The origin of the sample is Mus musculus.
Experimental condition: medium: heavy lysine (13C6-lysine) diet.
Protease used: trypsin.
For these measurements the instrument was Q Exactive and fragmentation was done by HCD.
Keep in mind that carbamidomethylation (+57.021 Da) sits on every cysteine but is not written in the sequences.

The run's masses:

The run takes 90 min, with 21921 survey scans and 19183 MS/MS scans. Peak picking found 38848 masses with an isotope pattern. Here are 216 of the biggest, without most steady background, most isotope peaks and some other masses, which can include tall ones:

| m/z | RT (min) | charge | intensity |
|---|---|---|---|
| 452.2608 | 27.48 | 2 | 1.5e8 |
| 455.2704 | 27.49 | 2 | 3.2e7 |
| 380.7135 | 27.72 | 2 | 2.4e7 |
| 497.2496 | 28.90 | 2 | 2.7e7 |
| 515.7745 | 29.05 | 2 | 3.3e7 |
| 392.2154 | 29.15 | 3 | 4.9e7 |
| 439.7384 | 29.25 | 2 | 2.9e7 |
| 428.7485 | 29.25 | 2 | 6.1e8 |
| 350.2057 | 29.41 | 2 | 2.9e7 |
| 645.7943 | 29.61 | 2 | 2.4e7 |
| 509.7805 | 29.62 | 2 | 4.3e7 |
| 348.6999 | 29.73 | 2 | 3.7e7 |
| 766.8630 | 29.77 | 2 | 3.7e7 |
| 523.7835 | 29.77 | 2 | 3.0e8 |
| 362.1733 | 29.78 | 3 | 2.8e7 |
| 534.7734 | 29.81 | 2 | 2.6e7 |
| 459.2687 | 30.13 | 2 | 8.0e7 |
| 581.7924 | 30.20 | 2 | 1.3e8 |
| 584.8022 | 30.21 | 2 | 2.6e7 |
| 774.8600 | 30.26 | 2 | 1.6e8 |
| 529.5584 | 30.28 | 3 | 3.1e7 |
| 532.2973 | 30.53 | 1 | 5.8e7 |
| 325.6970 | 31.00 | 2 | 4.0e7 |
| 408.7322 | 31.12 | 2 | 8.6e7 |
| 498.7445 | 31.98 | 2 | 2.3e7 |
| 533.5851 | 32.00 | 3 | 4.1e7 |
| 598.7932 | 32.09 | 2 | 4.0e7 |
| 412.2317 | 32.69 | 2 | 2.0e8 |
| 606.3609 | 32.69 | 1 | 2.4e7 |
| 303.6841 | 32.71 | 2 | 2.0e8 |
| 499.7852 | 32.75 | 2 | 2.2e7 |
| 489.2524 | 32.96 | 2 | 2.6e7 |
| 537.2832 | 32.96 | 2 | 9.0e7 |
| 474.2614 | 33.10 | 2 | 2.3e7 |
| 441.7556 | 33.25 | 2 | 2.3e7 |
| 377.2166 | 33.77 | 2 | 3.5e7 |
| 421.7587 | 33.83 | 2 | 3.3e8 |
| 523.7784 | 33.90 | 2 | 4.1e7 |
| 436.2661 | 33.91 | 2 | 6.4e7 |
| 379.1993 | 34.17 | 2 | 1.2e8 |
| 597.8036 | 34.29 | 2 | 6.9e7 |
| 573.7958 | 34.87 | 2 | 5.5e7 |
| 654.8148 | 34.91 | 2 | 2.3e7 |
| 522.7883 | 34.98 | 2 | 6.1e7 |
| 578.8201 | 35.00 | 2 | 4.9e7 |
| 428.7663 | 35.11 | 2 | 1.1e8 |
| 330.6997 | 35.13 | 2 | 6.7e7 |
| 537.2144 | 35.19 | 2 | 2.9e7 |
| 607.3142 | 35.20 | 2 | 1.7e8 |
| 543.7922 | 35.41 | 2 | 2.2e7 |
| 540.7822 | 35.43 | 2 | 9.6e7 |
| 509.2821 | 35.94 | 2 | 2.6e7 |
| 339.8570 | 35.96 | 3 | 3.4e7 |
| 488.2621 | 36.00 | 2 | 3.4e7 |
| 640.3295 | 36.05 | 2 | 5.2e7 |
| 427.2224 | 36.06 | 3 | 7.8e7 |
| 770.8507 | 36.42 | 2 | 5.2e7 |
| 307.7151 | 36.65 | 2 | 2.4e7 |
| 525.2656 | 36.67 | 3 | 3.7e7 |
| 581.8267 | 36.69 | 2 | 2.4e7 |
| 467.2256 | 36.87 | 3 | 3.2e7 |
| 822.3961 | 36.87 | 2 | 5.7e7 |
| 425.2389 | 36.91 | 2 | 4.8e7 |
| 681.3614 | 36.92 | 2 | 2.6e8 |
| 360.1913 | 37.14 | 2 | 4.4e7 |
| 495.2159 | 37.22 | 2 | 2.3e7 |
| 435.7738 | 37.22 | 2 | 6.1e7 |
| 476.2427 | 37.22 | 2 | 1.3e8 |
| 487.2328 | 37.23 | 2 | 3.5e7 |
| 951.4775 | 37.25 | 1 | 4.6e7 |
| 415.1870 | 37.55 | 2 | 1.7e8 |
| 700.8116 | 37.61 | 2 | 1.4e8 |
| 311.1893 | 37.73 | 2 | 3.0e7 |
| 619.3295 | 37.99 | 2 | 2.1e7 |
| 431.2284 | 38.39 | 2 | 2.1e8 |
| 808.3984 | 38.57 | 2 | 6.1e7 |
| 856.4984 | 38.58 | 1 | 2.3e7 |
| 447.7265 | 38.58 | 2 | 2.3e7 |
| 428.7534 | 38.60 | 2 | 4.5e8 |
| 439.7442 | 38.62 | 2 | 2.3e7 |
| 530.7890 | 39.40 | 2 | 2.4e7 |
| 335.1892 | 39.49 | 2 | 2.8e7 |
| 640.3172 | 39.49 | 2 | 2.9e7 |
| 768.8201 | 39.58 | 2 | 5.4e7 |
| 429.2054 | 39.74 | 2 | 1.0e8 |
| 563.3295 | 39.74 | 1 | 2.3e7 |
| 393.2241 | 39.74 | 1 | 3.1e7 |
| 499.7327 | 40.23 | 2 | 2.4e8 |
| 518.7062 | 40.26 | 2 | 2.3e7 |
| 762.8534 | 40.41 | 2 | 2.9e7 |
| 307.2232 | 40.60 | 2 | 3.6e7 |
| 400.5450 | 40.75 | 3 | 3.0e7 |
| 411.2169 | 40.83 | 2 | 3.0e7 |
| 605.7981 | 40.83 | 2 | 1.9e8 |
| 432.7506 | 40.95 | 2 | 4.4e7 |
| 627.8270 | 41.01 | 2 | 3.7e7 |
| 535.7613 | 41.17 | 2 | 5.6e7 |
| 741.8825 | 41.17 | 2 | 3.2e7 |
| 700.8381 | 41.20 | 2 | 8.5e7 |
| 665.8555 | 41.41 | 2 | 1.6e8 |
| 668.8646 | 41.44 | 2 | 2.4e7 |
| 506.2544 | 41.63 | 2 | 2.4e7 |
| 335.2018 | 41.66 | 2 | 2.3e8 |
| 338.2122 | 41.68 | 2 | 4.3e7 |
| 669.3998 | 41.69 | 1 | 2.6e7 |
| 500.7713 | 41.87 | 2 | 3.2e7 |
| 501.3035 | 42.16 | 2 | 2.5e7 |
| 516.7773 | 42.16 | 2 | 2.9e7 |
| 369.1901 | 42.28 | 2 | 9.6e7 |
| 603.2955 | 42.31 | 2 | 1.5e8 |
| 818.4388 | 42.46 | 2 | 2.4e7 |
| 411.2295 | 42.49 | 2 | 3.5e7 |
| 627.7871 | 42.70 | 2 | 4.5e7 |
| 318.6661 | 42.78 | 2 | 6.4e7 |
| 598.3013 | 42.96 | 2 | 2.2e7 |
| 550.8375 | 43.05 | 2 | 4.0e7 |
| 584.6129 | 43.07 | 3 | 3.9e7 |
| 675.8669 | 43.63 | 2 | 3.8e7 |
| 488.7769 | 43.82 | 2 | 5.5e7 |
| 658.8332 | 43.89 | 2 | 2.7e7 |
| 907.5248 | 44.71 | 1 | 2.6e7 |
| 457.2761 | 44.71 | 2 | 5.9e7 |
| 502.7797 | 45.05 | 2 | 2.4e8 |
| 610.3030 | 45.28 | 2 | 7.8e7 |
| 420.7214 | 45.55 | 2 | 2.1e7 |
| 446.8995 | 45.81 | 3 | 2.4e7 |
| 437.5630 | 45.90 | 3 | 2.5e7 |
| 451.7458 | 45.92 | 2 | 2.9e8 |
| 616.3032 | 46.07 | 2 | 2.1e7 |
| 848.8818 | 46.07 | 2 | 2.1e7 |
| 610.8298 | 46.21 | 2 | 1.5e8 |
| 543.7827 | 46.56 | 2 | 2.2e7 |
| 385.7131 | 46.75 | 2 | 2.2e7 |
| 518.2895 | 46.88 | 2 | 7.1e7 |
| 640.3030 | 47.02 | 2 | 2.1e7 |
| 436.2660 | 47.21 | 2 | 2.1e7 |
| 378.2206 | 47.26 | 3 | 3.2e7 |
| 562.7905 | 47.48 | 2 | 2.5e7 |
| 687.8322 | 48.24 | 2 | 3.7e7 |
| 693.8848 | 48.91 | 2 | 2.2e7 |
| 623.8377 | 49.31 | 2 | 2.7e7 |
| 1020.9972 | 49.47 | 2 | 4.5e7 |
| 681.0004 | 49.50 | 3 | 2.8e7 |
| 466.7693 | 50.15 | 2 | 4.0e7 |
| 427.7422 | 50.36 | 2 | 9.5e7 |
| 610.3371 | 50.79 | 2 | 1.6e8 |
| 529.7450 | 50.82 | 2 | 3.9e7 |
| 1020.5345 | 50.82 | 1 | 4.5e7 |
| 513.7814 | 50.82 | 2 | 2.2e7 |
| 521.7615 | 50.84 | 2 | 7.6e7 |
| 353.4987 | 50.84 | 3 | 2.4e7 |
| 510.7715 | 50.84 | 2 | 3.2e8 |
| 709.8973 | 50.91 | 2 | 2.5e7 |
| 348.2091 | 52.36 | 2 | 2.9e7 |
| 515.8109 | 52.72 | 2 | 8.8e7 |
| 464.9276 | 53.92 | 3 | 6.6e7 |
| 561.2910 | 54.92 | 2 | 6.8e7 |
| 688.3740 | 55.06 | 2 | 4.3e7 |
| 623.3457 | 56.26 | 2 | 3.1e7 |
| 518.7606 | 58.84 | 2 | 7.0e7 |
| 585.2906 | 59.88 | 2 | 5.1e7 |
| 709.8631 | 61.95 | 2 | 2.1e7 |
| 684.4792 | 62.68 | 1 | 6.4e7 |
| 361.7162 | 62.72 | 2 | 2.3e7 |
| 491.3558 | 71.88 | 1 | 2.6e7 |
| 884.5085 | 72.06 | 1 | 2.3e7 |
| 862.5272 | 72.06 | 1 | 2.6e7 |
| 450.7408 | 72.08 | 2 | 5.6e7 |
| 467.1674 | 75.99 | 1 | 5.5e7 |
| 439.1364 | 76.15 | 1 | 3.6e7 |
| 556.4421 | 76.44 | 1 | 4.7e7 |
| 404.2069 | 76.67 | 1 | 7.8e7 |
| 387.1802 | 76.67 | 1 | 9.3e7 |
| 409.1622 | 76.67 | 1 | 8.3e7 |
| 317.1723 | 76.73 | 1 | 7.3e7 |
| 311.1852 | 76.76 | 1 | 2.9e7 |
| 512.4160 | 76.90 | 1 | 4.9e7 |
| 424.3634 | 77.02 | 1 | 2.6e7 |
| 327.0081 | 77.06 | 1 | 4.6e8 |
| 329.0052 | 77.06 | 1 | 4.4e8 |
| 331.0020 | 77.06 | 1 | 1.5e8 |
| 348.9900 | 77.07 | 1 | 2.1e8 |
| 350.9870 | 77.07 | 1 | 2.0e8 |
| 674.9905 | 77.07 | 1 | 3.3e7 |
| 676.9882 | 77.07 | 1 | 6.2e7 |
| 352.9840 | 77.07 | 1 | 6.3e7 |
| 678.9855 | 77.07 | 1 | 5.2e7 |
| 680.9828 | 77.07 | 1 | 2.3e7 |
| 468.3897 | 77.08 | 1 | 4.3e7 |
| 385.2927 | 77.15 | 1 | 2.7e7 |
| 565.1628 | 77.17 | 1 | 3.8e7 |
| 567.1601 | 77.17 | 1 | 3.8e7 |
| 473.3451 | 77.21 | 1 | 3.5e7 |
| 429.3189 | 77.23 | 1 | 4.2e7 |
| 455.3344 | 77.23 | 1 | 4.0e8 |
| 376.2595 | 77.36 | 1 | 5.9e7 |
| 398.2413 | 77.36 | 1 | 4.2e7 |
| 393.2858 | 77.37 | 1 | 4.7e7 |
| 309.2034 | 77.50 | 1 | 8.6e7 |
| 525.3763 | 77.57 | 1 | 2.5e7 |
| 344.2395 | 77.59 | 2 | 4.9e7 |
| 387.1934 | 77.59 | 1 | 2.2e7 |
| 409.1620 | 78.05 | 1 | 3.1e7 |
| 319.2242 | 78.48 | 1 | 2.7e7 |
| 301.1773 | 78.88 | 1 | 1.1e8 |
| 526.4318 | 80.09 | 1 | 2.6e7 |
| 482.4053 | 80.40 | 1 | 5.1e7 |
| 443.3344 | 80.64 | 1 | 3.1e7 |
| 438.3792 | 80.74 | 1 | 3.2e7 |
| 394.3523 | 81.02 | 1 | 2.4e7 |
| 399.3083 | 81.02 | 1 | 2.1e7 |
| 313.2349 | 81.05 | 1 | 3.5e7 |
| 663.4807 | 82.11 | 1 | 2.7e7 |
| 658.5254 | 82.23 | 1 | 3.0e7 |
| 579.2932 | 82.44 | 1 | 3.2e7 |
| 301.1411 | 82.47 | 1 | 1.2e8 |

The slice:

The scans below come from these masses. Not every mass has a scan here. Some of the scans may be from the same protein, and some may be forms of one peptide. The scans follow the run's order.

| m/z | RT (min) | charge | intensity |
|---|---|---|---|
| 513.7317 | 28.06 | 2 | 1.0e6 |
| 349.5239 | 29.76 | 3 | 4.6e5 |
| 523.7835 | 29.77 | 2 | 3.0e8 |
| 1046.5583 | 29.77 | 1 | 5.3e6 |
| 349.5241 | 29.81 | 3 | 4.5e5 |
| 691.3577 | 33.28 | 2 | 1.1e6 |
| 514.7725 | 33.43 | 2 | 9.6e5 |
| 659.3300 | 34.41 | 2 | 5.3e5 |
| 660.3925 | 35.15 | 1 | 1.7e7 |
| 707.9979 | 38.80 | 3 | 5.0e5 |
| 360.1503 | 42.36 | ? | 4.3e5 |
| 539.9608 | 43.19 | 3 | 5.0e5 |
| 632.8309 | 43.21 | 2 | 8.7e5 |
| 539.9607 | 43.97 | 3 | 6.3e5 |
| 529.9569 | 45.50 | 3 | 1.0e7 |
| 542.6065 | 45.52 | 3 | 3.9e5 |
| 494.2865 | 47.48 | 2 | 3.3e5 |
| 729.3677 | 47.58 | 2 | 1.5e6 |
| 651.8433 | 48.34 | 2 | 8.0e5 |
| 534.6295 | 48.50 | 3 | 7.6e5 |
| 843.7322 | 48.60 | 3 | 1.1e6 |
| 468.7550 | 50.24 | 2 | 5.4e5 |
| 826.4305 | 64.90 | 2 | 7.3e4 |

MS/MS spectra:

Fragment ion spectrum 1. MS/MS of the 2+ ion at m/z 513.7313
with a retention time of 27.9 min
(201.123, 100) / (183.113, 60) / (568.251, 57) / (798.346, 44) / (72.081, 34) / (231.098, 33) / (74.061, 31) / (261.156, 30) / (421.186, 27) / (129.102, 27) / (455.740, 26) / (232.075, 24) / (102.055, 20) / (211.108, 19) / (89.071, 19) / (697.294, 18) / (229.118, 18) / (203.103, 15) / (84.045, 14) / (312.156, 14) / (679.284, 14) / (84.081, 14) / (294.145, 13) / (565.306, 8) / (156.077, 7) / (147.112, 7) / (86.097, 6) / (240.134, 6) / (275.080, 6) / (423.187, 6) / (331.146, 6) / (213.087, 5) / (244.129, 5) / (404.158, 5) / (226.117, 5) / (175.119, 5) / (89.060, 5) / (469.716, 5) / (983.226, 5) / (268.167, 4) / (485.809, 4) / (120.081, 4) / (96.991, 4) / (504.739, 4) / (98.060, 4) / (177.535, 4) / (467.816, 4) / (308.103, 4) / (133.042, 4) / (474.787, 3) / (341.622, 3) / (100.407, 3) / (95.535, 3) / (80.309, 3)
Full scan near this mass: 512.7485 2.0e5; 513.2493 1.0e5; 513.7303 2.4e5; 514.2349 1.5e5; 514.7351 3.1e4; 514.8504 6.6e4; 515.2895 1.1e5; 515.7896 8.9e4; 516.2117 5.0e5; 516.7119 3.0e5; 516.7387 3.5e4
Peaks accounted for: 147.112 [y1], 261.156 [y2], 421.186 [y3], 568.251 [y4], 697.294 [y5], 798.346 [y6], 229.118 [b2], 129.102 [y1-H2O], 244.129 [y2-NH3], 404.158 [y3-NH3], 679.284 [y5-H2O], 211.108 [b2-H2O], 312.156 [b3-H2O], 102.055 [a1], 201.123 [a2], 203.103 [internal TE-CO], 213.087 [internal TE-H2O], 231.098 [internal TE], 275.080 [internal CN], 308.103 [internal FC], 72.081 [Imm-V], 74.061 [Imm-T], 84.045 [Imm-E-H2O], 84.081 [Imm-K-NH3], 120.081 [Imm-F], 133.042 [Imm-C(cam)]
Top hit: EVTEFCNK
Probability: 99%
Not ruled out: none in contention
Protein: Prostaglandin E synthase 2 (Ptges2, Q8BWM0)

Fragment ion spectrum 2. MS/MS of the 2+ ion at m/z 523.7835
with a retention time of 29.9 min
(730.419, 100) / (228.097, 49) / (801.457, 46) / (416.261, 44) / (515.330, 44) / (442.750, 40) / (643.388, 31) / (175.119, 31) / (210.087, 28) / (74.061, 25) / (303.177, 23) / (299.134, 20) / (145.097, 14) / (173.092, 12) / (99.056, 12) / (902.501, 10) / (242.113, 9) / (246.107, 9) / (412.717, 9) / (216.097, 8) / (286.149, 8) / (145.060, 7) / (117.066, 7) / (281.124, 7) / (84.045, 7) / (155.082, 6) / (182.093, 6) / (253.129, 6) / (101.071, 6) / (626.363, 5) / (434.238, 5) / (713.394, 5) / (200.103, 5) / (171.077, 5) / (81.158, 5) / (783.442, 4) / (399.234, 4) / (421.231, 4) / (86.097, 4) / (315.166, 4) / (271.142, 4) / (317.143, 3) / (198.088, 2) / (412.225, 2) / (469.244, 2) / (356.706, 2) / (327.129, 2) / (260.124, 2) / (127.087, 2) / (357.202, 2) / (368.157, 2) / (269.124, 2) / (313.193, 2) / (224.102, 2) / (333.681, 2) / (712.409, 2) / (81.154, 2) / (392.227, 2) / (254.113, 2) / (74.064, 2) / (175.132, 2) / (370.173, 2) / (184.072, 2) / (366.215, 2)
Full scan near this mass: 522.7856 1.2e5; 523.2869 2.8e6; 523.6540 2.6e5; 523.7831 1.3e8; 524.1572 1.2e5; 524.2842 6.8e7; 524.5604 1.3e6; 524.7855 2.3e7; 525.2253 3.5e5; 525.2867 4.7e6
Peaks accounted for: 175.119 [y1], 303.177 [y2], 416.261 [y3], 515.330 [y4], 643.388 [y5], 730.419 [y6], 801.457 [y7], 902.501 [y8], 145.060 [b2], 246.107 [b3], 317.143 [b4], 286.149 [y2-NH3], 399.234 [y3-NH3], 626.363 [y5-NH3], 712.409 [y6-H2O], 713.394 [y6-NH3], 356.706 [y6-H2O²⁺], 357.202 [y6-NH3²⁺], 783.442 [y7-H2O], 392.227 [y7-H2O²⁺], 442.750 [y8-H2O²⁺], 228.097 [b3-H2O], 299.134 [b4-H2O], 117.066 [a2], 145.097 [internal TA-CO], 155.082 [internal TA-H2O], 173.092 [internal TA], 198.088 [internal SQ-H2O], 216.097 [internal SQ], 242.113 [internal STA-H2O], 260.124 [internal STA], 315.166 [internal SQV], 74.061 [Imm-T], 84.045 [Imm-Q-NH3], 86.097 [Imm-L/I], 101.071 [Imm-Q]
Top hit: GSTASQVLQR
Probability: 99%
Not ruled out: none in contention
Protein: Solute carrier family 25 member 3 (Slc25a3, Q8VEM8)

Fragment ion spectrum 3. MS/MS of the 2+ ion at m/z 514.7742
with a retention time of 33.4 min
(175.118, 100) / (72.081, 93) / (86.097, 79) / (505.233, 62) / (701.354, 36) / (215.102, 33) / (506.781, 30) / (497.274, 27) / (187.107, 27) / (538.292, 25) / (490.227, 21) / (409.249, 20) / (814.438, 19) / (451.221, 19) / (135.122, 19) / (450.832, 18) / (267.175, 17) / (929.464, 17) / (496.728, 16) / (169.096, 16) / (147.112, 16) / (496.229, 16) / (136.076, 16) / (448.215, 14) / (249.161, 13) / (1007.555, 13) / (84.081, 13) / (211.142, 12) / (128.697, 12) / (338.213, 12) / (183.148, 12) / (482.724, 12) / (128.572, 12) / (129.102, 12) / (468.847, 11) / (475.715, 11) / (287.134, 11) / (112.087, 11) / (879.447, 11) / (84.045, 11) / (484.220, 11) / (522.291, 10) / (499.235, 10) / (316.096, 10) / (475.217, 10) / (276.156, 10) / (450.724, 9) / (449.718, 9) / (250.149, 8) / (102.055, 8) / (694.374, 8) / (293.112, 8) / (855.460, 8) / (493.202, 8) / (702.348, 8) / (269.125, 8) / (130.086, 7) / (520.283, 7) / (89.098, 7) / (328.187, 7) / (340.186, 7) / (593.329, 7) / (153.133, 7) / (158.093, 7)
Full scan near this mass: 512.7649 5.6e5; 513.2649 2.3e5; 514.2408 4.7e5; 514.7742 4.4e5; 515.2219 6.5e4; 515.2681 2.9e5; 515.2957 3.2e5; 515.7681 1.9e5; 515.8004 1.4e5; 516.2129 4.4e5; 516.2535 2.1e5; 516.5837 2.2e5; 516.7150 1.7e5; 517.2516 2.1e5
Peaks accounted for: 153.133 [y1], 267.175 [y2], 338.213 [y3], 409.249 [y4], 538.292 [y5], 701.354 [y6], 814.438 [y7], 929.464 [y8], 215.102 [b2], 328.187 [b3], 135.122 [y1-H2O], 250.149 [y2-NH3], 520.283 [y5-H2O], 187.107 [a2], 72.081 [Imm-V], 84.045 [Imm-E-H2O], 86.097 [Imm-L/I], 102.055 [Imm-E], 136.076 [Imm-Y]
Top hit: VDLYEAANK(+6.02)
Probability: 99%
Not ruled out: none in contention
Protein: Prostaglandin E synthase 2 (Ptges2, Q8BWM0)

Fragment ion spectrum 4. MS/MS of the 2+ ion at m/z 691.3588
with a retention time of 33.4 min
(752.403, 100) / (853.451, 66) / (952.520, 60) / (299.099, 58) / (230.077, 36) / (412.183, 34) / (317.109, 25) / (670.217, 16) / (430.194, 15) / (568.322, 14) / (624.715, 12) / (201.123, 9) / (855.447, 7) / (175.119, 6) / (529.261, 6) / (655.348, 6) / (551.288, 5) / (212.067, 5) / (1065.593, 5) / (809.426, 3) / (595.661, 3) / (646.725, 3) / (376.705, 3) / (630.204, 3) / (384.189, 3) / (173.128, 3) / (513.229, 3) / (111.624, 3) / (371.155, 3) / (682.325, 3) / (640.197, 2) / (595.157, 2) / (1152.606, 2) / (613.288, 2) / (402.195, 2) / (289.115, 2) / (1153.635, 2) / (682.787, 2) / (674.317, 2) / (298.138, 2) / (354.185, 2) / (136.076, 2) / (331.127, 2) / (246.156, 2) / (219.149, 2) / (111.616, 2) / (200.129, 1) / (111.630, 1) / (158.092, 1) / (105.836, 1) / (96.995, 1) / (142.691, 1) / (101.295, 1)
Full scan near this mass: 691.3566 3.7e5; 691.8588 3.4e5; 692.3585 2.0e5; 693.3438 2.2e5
Peaks accounted for: 175.119 [y1], 246.156 [y2], 568.322 [y5], 655.348 [y6], 752.403 [y7], 376.705 [y7²⁺], 853.451 [y8], 952.520 [y9], 230.077 [b2], 317.109 [b3], 430.194 [b4], 529.261 [b5], 158.092 [y1-NH3], 551.288 [y5-NH3], 212.067 [b2-H2O], 299.099 [b3-H2O], 412.183 [b4-H2O], 613.288 [b6-NH3], 289.115 [a3], 402.195 [a4], 173.128 [internal SI-CO], 201.123 [internal SI]
Top hit: NDSIVTPSPPQAR
Probability: 99%
Not ruled out: none in contention
Protein: Mitochondrial fission factor (Mff, Q6PCP5)

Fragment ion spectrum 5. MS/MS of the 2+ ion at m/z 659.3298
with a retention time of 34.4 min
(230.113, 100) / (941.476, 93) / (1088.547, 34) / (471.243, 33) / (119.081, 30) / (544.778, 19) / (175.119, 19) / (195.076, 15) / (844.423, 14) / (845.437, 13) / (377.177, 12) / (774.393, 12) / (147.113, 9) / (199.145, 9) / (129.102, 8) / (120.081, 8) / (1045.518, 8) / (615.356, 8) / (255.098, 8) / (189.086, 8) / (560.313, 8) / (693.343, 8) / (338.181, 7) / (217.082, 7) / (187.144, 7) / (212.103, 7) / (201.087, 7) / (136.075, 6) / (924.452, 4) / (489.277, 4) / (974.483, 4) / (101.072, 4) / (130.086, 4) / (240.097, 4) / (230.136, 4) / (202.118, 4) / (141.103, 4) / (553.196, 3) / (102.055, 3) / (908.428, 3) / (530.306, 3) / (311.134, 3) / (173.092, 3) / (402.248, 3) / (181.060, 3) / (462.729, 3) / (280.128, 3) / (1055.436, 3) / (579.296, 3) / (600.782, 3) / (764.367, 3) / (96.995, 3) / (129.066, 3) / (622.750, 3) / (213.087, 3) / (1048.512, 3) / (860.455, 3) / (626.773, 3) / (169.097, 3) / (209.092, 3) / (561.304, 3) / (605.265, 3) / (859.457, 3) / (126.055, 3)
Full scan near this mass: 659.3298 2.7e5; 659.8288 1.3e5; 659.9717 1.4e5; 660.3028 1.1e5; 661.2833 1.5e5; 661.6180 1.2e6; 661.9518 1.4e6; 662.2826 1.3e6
Peaks accounted for: 175.119 [y1], 402.248 [y3], 530.306 [y4], 844.423 [y7], 941.476 [y8], 471.243 [y8²⁺], 1088.547 [y9], 544.778 [y9²⁺], 230.113 [b2], 377.177 [b3], 924.452 [y8-NH3], 462.729 [y8-NH3²⁺], 212.103 [b2-H2O], 213.087 [b2-NH3], 202.118 [a2], 101.072 [Imm-Q], 102.055 [Imm-E], 120.081 [Imm-F]
Top hit: TQFPGQEQQVR
Probability: 99%
Not ruled out: none in contention
Protein: Transmembrane and ubiquitin-like domain-containing protein 1 (Tmub1, Q9JMG3)

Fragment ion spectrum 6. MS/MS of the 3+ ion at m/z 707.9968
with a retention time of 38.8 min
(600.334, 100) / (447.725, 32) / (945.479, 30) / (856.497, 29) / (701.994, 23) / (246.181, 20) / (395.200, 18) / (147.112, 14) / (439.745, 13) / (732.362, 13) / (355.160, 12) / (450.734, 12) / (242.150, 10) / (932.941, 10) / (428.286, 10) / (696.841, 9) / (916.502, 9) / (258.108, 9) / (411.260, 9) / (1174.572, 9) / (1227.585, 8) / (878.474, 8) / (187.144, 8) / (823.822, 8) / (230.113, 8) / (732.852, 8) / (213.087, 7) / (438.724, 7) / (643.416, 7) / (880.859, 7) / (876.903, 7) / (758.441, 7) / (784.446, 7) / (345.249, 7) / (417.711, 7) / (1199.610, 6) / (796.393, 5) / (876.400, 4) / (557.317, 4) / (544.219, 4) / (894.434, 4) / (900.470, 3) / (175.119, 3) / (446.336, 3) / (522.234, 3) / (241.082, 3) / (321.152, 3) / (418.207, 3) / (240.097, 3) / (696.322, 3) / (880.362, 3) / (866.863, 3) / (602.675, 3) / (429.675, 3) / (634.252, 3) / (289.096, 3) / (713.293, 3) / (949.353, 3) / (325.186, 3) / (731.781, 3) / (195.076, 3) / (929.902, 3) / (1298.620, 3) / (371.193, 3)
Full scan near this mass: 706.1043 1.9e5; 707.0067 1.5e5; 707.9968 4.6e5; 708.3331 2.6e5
Peaks accounted for: 147.112 [y1], 246.181 [y2], 345.249 [y3], 643.416 [y6], 758.441 [y7], 916.502 [y9], 696.841 [y15²⁺], 732.362 [y16²⁺], 796.393 [y17²⁺], 876.400 [y18²⁺], 932.941 [y19²⁺], 258.108 [b2], 371.193 [b3], 240.097 [b2-H2O], 241.082 [b2-NH3], 713.293 [b6-NH3], 230.113 [a2], 701.994 [prec-H2O³⁺], 876.903 [y18²⁺ iso1]
Top hit: QELCQAGGAGPDGTDGQLVVK + a sodium ion in place of a proton (+21.982 Da) (site open)
Probability: 90%
Not ruled out: none in contention
Protein: Retinol dehydrogenase 14 (Rdh14, Q9ERI6)

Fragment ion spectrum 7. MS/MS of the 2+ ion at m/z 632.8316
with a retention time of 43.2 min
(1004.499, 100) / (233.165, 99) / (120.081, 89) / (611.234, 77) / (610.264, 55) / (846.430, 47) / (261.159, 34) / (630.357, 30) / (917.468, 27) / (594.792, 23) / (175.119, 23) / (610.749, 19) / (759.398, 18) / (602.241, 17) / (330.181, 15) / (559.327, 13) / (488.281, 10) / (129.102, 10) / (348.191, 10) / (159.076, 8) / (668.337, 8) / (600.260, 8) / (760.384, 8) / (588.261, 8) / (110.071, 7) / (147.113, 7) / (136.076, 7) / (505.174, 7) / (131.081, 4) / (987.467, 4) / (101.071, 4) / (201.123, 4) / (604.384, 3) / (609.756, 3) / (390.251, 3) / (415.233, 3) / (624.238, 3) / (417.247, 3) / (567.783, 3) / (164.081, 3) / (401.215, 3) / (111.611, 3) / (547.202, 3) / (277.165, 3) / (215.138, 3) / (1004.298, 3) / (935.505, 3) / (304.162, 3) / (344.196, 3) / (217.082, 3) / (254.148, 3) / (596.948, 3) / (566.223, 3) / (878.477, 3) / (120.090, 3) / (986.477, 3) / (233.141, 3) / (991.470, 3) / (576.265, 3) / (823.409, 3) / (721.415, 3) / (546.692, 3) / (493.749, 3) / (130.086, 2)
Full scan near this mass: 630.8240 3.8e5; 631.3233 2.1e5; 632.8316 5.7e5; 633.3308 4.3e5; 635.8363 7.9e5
Peaks accounted for: 175.119 [y1], 304.162 [y2], 417.247 [y3], 488.281 [y4], 630.357 [y6], 759.398 [y7], 846.430 [y8], 917.468 [y9], 1004.499 [y10], 261.159 [b2], 348.191 [b3], 987.467 [y10-NH3], 493.749 [y10-H2O²⁺], 330.181 [b3-H2O], 401.215 [b4-H2O], 233.165 [a2], 131.081 [internal SA-CO], 159.076 [internal SA], 201.123 [internal LS], 217.082 [internal SE], 120.081 [Imm-F]
Top hit: FLSASEAAALER
Probability: 99%
Not ruled out: none in contention
Protein: YjeF N-terminal domain-containing protein 3 (Yjefn3, F6W8I0)

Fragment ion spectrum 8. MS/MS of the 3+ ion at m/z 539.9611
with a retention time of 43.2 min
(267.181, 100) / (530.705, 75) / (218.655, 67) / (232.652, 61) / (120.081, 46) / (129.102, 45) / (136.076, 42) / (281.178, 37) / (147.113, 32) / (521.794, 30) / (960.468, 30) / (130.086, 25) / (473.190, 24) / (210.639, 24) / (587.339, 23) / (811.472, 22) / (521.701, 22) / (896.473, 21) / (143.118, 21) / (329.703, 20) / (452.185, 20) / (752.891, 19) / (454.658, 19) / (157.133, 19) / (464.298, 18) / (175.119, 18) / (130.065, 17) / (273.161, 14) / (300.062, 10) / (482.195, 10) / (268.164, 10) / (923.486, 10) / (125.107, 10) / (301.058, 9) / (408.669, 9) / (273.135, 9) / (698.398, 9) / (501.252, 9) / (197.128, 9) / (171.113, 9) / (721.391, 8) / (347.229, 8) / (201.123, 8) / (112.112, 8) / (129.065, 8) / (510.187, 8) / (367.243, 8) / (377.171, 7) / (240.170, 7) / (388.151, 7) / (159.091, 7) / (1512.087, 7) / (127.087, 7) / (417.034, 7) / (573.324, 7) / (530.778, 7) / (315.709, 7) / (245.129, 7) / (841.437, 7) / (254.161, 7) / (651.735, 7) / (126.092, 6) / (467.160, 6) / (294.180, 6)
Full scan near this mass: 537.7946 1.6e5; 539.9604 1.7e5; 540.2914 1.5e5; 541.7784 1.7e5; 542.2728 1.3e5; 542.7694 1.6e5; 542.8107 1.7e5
Peaks accounted for: 147.113 [y1], 347.229 [y3], 587.339 [y5], 960.468 [y8], 752.891 [y13²⁺], 367.243 [b3], 464.298 [b4], 232.652 [b4²⁺], 281.178 [b5²⁺], 329.703 [b6²⁺], 129.102 [y1-H2O], 130.086 [y1-NH3], 896.473 [y8-CH4SO], 175.119 [b3-H2O²⁺], 388.151 [internal M(+15.99)PE(+14.02)]
Top hit: LPRPPPPEM(+15.99)PE(+14.02)SLK
Probability: 70%
Not ruled out: LPRPPPPE(+14.02)M(+15.99)PESLK (20%)
Same sequence; the site is what is uncertain.
Protein: Solute carrier family 25 member 3 (Slc25a3, Q8VEM8)

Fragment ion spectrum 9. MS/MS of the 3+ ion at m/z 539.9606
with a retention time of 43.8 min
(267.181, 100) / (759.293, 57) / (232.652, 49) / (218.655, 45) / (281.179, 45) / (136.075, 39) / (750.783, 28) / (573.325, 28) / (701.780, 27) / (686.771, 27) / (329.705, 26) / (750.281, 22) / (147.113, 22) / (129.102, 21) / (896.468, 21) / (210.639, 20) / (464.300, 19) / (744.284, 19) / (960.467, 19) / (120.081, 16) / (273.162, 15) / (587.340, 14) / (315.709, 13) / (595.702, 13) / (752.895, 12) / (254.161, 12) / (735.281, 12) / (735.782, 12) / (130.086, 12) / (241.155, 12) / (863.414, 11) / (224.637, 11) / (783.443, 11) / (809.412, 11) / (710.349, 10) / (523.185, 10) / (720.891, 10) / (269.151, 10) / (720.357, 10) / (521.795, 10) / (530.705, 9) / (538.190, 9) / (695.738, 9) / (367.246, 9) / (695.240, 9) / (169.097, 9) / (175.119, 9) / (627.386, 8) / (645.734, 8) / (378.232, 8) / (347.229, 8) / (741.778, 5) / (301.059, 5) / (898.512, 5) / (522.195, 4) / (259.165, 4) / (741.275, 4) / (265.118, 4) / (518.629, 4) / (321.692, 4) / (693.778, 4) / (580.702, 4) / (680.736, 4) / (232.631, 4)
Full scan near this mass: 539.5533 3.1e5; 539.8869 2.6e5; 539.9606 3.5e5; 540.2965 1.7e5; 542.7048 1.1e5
Peaks accounted for: 147.113 [y1], 347.229 [y3], 573.325 [y5], 720.357 [y6], 863.414 [y7], 960.467 [y8], 752.895 [y13²⁺], 367.246 [b3], 464.300 [b4], 232.652 [b4²⁺], 281.179 [b5²⁺], 329.705 [b6²⁺], 378.232 [b7²⁺], 898.512 [b8], 129.102 [y1-H2O], 130.086 [y1-NH3], 896.468 [y8-CH4SO], 720.891 [y13-CH4SO²⁺], 175.119 [b3-H2O²⁺], 518.629 [prec-CH4SO³⁺]
Top hit: LPRPPPPE(+14.02)M(+15.99)PESLK
Probability: 90%
Not ruled out: none in contention
Protein: Solute carrier family 25 member 3 (Slc25a3, Q8VEM8)

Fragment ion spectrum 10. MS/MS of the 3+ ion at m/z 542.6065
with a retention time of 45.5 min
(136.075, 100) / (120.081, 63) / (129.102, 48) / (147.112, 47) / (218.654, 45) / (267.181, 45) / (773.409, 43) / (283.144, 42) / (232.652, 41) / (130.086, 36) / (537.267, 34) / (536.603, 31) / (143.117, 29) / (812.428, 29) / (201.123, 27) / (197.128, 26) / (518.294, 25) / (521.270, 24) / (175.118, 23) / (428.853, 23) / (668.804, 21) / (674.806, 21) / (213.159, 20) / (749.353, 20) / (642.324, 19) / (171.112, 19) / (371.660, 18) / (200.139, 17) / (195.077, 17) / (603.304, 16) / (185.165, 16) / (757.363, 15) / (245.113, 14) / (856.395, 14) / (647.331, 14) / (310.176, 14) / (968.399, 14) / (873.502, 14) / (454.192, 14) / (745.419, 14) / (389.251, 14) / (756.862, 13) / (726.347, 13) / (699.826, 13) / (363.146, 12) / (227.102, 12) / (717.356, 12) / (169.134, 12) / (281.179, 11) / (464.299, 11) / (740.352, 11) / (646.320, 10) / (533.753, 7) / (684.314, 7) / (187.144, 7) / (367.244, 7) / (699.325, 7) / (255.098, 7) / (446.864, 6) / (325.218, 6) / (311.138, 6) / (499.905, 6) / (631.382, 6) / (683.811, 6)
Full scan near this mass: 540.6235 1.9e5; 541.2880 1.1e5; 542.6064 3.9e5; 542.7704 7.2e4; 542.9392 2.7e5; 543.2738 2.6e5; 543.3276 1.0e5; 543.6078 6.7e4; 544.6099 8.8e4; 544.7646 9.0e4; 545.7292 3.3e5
Relative to scan 9, this peptide measures about 7.94 Da heavier. The peaks in common include that scan's b3, b4, b4²⁺, b5²⁺ and y1. Moved by the same mass, divided by the ion's charge: that scan's y8 to 968.399, y13²⁺ to 756.862.
Peaks accounted for: 147.112 [y1], 968.399 [y8], 756.862 [y13²⁺], 367.244 [b3], 464.299 [b4], 232.652 [b4²⁺], 281.179 [b5²⁺], 683.811 [b12²⁺], 740.352 [b13²⁺], 129.102 [y1-H2O], 130.086 [y1-NH3], 699.325 [y12-H2O²⁺], 699.826 [y12-NH3²⁺], 175.118 [b3-H2O²⁺], 674.806 [b12-H2O²⁺], 536.603 [prec-H2O³⁺], 684.314 [b12²⁺ iso1], 757.363 [y13²⁺ iso1]
Top hit: LPRPPPPEMPESLK + a calcium ion in place of two protons (+37.947 Da) (site open)
Probability: 90%
Not ruled out: none in contention
Protein: Solute carrier family 25 member 3 (Slc25a3, Q8VEM8)

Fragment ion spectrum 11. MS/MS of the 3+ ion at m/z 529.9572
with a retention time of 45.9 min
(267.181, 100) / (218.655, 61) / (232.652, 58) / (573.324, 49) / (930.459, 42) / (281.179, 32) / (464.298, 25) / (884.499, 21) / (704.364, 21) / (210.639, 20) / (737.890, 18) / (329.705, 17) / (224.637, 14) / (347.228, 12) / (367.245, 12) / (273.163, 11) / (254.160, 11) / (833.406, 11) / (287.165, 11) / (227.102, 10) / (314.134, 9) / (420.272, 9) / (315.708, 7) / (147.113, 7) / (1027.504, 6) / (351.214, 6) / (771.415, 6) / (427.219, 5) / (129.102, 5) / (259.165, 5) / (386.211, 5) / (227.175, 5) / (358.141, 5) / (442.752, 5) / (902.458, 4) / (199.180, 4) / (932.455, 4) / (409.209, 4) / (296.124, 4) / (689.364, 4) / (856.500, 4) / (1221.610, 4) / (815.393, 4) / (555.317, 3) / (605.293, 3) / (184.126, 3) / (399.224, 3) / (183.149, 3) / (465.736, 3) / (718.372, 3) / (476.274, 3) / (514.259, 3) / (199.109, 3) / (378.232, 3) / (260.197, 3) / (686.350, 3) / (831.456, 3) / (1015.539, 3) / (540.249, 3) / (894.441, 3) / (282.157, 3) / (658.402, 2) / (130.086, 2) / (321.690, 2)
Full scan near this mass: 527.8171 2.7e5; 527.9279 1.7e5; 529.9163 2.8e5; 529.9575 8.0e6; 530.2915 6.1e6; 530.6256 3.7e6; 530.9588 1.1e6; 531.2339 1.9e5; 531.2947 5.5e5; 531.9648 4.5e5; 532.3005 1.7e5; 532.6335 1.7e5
Against scan 10, this peptide measures about 37.95 Da lighter. Shared peaks include that scan's b3, b4, b4²⁺, b5²⁺ and y1. Shifted by that mass, divided by the ion's charge: scan 10's y8 to 930.459, y13²⁺ to 737.890.
Peaks accounted for: 147.113 [y1], 260.197 [y2], 347.228 [y3], 476.274 [y4], 573.324 [y5], 287.165 [y5²⁺], 704.364 [y6], 833.406 [y7], 930.459 [y8], 465.736 [y8²⁺], 1027.504 [y9], 514.259 [y9²⁺], 1221.610 [y11], 689.364 [y12²⁺], 737.890 [y13²⁺], 367.245 [b3], 184.126 [b3²⁺], 464.298 [b4], 232.652 [b4²⁺], 281.179 [b5²⁺], 658.402 [b6], 329.705 [b6²⁺], 378.232 [b7²⁺], 884.499 [b8], 442.752 [b8²⁺], 1015.539 [b9], 129.102 [y1-H2O], 130.086 [y1-NH3], 555.317 [y5-H2O], 686.350 [y6-H2O], 815.393 [y7-H2O], 183.149 [a2], 856.500 [a8], 199.109 [internal PE-CO], 227.102 [internal PE], 254.160 [internal PR], 296.124 [internal PES-H2O], 314.134 [internal PES], 351.214 [internal PRP], 358.141 [internal PEM], 427.219 [internal PESL]
Top hit: LPRPPPPEMPESLK
Probability: 99%
Not ruled out: none in contention
Protein: Solute carrier family 25 member 3 (Slc25a3, Q8VEM8)

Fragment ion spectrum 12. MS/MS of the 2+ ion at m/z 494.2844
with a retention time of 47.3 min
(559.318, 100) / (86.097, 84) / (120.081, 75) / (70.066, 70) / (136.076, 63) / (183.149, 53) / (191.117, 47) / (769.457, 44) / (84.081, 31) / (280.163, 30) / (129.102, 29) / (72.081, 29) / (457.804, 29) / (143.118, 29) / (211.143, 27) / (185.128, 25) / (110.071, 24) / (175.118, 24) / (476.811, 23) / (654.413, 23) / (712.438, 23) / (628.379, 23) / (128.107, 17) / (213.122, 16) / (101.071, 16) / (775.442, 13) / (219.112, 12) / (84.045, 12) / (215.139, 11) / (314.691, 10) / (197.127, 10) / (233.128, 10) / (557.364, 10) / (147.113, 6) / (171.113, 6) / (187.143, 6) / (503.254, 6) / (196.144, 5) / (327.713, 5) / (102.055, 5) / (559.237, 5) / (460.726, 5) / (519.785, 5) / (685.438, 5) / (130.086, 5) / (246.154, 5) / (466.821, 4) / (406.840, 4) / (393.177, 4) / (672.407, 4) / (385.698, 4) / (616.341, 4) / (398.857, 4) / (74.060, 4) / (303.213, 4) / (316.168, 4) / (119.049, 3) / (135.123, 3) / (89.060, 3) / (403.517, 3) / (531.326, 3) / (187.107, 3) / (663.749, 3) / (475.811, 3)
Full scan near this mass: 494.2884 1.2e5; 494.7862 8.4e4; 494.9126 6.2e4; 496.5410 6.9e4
Peaks accounted for: 175.118 [y1], 559.318 [y5], 280.163 [y5²⁺], 672.407 [y6], 769.457 [y7], 219.112 [b2], 316.168 [b3], 191.117 [a2], 183.149 [internal PL-CO], 211.143 [internal PL], 70.066 [Imm-P], 86.097 [Imm-L/I], 120.081 [Imm-F]
Top hit: AFPLPSLSR
Probability: 85%
Not ruled out: something else (15%)
Protein: YjeF N-terminal domain-containing protein 3 (Yjefn3, F6W8I0)

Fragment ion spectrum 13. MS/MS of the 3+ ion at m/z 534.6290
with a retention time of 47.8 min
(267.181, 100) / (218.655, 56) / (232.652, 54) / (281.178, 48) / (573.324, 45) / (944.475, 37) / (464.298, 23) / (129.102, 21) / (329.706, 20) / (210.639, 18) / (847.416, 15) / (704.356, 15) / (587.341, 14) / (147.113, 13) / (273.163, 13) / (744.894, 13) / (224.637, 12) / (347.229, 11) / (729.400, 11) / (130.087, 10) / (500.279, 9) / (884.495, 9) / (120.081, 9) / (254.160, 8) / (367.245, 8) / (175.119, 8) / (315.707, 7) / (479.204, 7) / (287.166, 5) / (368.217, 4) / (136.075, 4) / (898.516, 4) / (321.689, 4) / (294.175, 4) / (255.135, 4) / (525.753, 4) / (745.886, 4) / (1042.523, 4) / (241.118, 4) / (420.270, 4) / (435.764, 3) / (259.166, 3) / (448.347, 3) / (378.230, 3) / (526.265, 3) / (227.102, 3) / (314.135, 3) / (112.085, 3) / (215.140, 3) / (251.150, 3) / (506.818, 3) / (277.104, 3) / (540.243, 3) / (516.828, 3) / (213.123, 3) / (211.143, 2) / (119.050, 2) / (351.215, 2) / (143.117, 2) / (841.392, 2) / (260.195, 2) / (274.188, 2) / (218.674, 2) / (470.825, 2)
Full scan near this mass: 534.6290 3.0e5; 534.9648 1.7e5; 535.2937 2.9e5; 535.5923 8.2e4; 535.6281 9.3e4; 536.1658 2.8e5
Relative to scan 11, the neutral mass is about 14.02 Da heavier. The peaks in common include scan 11's b6²⁺, b7²⁺, y1, y2, y3, y5, y5²⁺ and y6. Moved by the same mass, divided by the ion's charge: that scan's b8 to 898.516, y7 to 847.416, y8 to 944.475, y13²⁺ to 744.894.
Peaks accounted for: 147.113 [y1], 260.195 [y2], 347.229 [y3], 573.324 [y5], 287.166 [y5²⁺], 704.356 [y6], 847.416 [y7], 944.475 [y8], 744.894 [y13²⁺], 211.143 [b2], 367.245 [b3], 464.298 [b4], 232.652 [b4²⁺], 281.178 [b5²⁺], 329.706 [b6²⁺], 378.230 [b7²⁺], 898.516 [b8], 129.102 [y1-H2O], 130.087 [y1-NH3], 175.119 [b3-H2O²⁺], 213.123 [internal PE(+14.02)-CO], 227.102 [internal PE], 241.118 [internal PE(+14.02)], 254.160 [internal PR], 314.135 [internal PES], 351.215 [internal PRP]
Top hit: LPRPPPPE(+14.02)MPESLK
Probability: 90%
Not ruled out: none in contention
Protein: Solute carrier family 25 member 3 (Slc25a3, Q8VEM8)

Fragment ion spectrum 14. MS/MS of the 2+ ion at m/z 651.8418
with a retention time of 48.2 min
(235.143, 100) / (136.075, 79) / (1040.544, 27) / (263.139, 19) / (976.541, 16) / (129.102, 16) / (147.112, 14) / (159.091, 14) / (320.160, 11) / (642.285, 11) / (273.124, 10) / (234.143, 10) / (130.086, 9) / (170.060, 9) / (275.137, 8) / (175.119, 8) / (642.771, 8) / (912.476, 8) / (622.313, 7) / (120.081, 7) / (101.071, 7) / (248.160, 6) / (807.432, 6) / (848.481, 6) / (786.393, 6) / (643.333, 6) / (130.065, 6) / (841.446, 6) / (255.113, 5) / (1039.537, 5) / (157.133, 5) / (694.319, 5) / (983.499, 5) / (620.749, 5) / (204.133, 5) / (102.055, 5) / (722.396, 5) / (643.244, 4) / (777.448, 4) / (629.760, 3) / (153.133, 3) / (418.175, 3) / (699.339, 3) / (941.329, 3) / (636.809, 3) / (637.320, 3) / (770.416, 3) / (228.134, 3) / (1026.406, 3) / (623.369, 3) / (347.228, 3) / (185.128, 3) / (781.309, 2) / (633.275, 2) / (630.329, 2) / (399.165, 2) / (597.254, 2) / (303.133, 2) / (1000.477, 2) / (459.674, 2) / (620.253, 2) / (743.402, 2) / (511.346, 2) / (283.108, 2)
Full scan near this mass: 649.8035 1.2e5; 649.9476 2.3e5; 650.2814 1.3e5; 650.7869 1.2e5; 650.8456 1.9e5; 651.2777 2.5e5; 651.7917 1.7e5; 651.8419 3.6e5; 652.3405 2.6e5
Peaks accounted for: 147.112 [y1], 234.143 [y2], 347.228 [y3], 623.369 [y5], 770.416 [y6], 841.446 [y7], 912.476 [y8], 1040.544 [y10], 263.139 [b2], 320.160 [b3], 129.102 [y1-H2O], 130.086 [y1-NH3], 777.448 [y7-CH4SO], 848.481 [y8-CH4SO], 976.541 [y10-CH4SO], 235.143 [a2], 643.333 [prec-NH3²⁺], 228.134 [internal VGA], 136.075 [Imm-Y]
Top hit: YVGAAAM(+15.99)YLISK
Probability: 99%
Not ruled out: none in contention
Protein: Prostaglandin E synthase 2 (Ptges2, Q8BWM0)

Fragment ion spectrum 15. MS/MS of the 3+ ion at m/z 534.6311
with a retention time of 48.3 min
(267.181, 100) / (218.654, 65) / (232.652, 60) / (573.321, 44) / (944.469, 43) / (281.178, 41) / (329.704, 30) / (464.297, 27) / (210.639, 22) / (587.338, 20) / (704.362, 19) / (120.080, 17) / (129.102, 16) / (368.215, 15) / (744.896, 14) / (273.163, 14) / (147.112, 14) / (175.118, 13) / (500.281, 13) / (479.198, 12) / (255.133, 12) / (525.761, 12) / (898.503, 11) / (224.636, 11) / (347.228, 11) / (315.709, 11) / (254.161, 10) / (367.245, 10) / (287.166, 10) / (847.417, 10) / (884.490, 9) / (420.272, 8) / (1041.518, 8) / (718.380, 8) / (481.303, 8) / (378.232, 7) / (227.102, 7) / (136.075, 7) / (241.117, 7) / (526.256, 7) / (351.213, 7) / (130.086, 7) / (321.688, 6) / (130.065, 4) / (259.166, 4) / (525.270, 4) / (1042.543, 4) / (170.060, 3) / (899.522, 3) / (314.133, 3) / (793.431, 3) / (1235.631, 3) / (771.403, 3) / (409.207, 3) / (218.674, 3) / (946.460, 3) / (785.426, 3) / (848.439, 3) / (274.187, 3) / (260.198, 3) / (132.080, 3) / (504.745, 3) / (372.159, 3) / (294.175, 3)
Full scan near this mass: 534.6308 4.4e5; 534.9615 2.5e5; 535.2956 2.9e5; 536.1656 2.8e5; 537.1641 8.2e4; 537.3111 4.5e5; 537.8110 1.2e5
The same precursor as scan 13. Shared peaks include scan 13's y2, y3, y5, y5²⁺, y6, y7, y8 and y13²⁺.
Peaks accounted for: 147.112 [y1], 260.198 [y2], 347.228 [y3], 573.321 [y5], 287.166 [y5²⁺], 704.362 [y6], 847.417 [y7], 944.469 [y8], 1041.518 [y9], 1235.631 [y11], 744.896 [y13²⁺], 367.245 [b3], 464.297 [b4], 232.652 [b4²⁺], 281.178 [b5²⁺], 329.704 [b6²⁺], 378.232 [b7²⁺], 898.503 [b8], 129.102 [y1-H2O], 130.086 [y1-NH3], 175.118 [b3-H2O²⁺], 227.102 [internal PE], 241.117 [internal PE(+14.02)], 254.161 [internal PR], 314.133 [internal PES], 351.213 [internal PRP], 372.159 [internal PE(+14.02)M]
Top hit: LPRPPPPE(+14.02)MPESLK
Probability: 75%
Not ruled out: LPRPPPPEMPE(+14.02)SLK (10%)
Same sequence; the site is what is uncertain.
Protein: Solute carrier family 25 member 3 (Slc25a3, Q8VEM8)

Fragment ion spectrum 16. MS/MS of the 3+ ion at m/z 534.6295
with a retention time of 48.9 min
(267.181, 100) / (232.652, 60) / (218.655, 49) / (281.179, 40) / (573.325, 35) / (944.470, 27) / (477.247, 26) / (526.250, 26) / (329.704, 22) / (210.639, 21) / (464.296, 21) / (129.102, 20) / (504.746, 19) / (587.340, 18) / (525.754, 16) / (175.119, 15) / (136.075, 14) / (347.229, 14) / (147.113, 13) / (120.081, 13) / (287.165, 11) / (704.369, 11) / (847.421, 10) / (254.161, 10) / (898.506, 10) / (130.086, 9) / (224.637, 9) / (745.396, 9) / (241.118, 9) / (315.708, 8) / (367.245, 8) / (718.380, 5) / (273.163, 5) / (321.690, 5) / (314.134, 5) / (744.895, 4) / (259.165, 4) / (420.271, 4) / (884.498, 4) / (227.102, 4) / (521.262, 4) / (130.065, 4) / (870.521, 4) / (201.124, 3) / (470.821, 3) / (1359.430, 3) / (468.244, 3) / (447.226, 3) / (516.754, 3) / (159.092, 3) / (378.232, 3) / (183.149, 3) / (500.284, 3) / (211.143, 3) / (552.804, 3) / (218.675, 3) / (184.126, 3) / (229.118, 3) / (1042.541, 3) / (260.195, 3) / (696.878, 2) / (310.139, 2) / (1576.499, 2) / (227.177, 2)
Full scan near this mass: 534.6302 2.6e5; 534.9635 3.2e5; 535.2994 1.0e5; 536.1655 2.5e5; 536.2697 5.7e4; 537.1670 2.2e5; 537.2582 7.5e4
The same precursor as scan 13. Recurring here: scan 13's y2, y3, y5, y5²⁺, y6, y7, y8 and y13²⁺.
Peaks accounted for: 147.113 [y1], 260.195 [y2], 347.229 [y3], 573.325 [y5], 287.165 [y5²⁺], 704.369 [y6], 847.421 [y7], 944.470 [y8], 521.262 [y9²⁺], 744.895 [y13²⁺], 211.143 [b2], 367.245 [b3], 184.126 [b3²⁺], 464.296 [b4], 232.652 [b4²⁺], 281.179 [b5²⁺], 329.704 [b6²⁺], 378.232 [b7²⁺], 898.506 [b8], 129.102 [y1-H2O], 130.086 [y1-NH3], 175.119 [b3-H2O²⁺], 183.149 [a2], 870.521 [a8], 201.124 [internal SL], 227.102 [internal PE], 241.118 [internal PE(+14.02)], 254.161 [internal PR], 314.134 [internal PES]
Top hit: LPRPPPPE(+14.02)MPESLK
Probability: 70%
Not ruled out: LPRPPPPEMPE(+14.02)SLK (10%); something else (20%)
Same sequence; the site is what is uncertain.
Protein: Solute carrier family 25 member 3 (Slc25a3, Q8VEM8), if the peptide is right

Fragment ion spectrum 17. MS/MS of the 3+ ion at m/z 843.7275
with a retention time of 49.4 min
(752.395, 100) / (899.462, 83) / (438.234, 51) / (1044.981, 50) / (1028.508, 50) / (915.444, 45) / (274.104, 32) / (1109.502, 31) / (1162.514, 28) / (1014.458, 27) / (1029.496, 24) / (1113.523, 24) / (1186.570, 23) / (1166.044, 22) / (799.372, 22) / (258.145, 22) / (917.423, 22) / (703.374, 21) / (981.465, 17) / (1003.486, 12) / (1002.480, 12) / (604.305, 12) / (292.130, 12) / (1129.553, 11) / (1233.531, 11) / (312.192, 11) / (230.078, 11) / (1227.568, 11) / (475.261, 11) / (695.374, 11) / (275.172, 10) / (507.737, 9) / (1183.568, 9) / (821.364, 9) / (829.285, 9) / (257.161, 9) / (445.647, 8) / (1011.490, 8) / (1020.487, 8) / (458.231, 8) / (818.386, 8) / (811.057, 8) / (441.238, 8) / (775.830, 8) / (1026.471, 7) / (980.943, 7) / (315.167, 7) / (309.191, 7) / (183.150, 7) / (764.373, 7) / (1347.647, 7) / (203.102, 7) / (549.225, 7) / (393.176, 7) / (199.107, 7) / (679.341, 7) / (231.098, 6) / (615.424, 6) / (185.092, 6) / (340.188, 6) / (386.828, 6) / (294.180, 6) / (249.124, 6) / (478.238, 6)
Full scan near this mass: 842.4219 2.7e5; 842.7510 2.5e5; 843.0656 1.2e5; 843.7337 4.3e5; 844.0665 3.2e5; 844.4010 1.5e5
Peaks accounted for: none made
Top hit: unidentified

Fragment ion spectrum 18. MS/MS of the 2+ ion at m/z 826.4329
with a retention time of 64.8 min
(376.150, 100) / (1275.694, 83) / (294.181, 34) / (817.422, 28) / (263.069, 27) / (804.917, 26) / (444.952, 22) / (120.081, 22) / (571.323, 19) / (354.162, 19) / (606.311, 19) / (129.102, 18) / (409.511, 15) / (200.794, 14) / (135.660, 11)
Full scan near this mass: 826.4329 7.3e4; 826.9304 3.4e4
Peaks accounted for: 571.323 [y5], 1275.694 [y11], 263.069 [b2], 376.150 [b3], 817.422 [prec-NH3²⁺], 120.081 [Imm-F]
Top hit: M(+15.99)DIPFLSFLPAEVR picked at isotope +1
Probability: 60%
Not ruled out: something else (40%)
Protein: YjeF N-terminal domain-containing protein 3 (Yjefn3, F6W8I0), if the peptide is right

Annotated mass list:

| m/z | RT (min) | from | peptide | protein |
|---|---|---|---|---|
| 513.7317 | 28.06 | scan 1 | EVTEFCNK | Ptges2 |
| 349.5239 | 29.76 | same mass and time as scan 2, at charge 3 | GSTASQVLQR | Slc25a3 |
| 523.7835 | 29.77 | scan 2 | GSTASQVLQR | Slc25a3 |
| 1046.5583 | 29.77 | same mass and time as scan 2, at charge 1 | GSTASQVLQR | Slc25a3 |
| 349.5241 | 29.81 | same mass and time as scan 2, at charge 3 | GSTASQVLQR | Slc25a3 |
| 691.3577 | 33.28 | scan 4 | NDSIVTPSPPQAR | Mff |
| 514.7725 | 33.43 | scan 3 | VDLYEAANK(+6.02) | Ptges2 |
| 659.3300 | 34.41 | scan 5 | TQFPGQEQQVR | Tmub1 |
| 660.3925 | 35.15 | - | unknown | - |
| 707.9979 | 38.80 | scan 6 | QELCQAGGAGPDGTDGQLVVK, carrying a sodium ion in place of a proton (+21.982 Da) at an undetermined site | Rdh14 |
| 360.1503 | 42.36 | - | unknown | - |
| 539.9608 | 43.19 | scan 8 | LPRPPPPEM(+15.99)PE(+14.02)SLK (site uncertain) | Slc25a3 |
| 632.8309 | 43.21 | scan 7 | FLSASEAAALER | Yjefn3 |
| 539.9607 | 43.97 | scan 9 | LPRPPPPE(+14.02)M(+15.99)PESLK | Slc25a3 |
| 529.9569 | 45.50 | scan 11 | LPRPPPPEMPESLK | Slc25a3 |
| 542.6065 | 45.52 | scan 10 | LPRPPPPEMPESLK + a calcium ion in place of two protons (+37.947 Da) (site open) | Slc25a3 |
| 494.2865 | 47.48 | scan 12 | AFPLPSLSR | Yjefn3 |
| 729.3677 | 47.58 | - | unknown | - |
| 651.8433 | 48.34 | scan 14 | YVGAAAM(+15.99)YLISK | Ptges2 |
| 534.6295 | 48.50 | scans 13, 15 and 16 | LPRPPPPE(+14.02)MPESLK | Slc25a3 |
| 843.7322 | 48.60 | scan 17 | unknown | - |
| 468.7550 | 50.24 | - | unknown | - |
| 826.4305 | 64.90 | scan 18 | M(+15.99)DIPFLSFLPAEVR picked at isotope +1 (uncertain) | Yjefn3, if the peptide is right |

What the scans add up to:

- Scans 1, 3 and 14: 3 peptides of Prostaglandin E synthase 2 (Ptges2, Q8BWM0). These scans cover residues 200-207, 279-290 and 304-312 of its 384 residues.
- Scans 2, 8, 9, 10, 11, 13 and 15: 2 peptides of Solute carrier family 25 member 3 (Slc25a3, Q8VEM8). These scans cover residues 291-300 and 337-350 of its 357 residues. Scan 16 may belong here too.
- Scans 7 and 12: 2 peptides of YjeF N-terminal domain-containing protein 3 (Yjefn3, F6W8I0). These scans cover residues 20-31 and 59-67 of its 251 residues. Scan 18 may belong here too.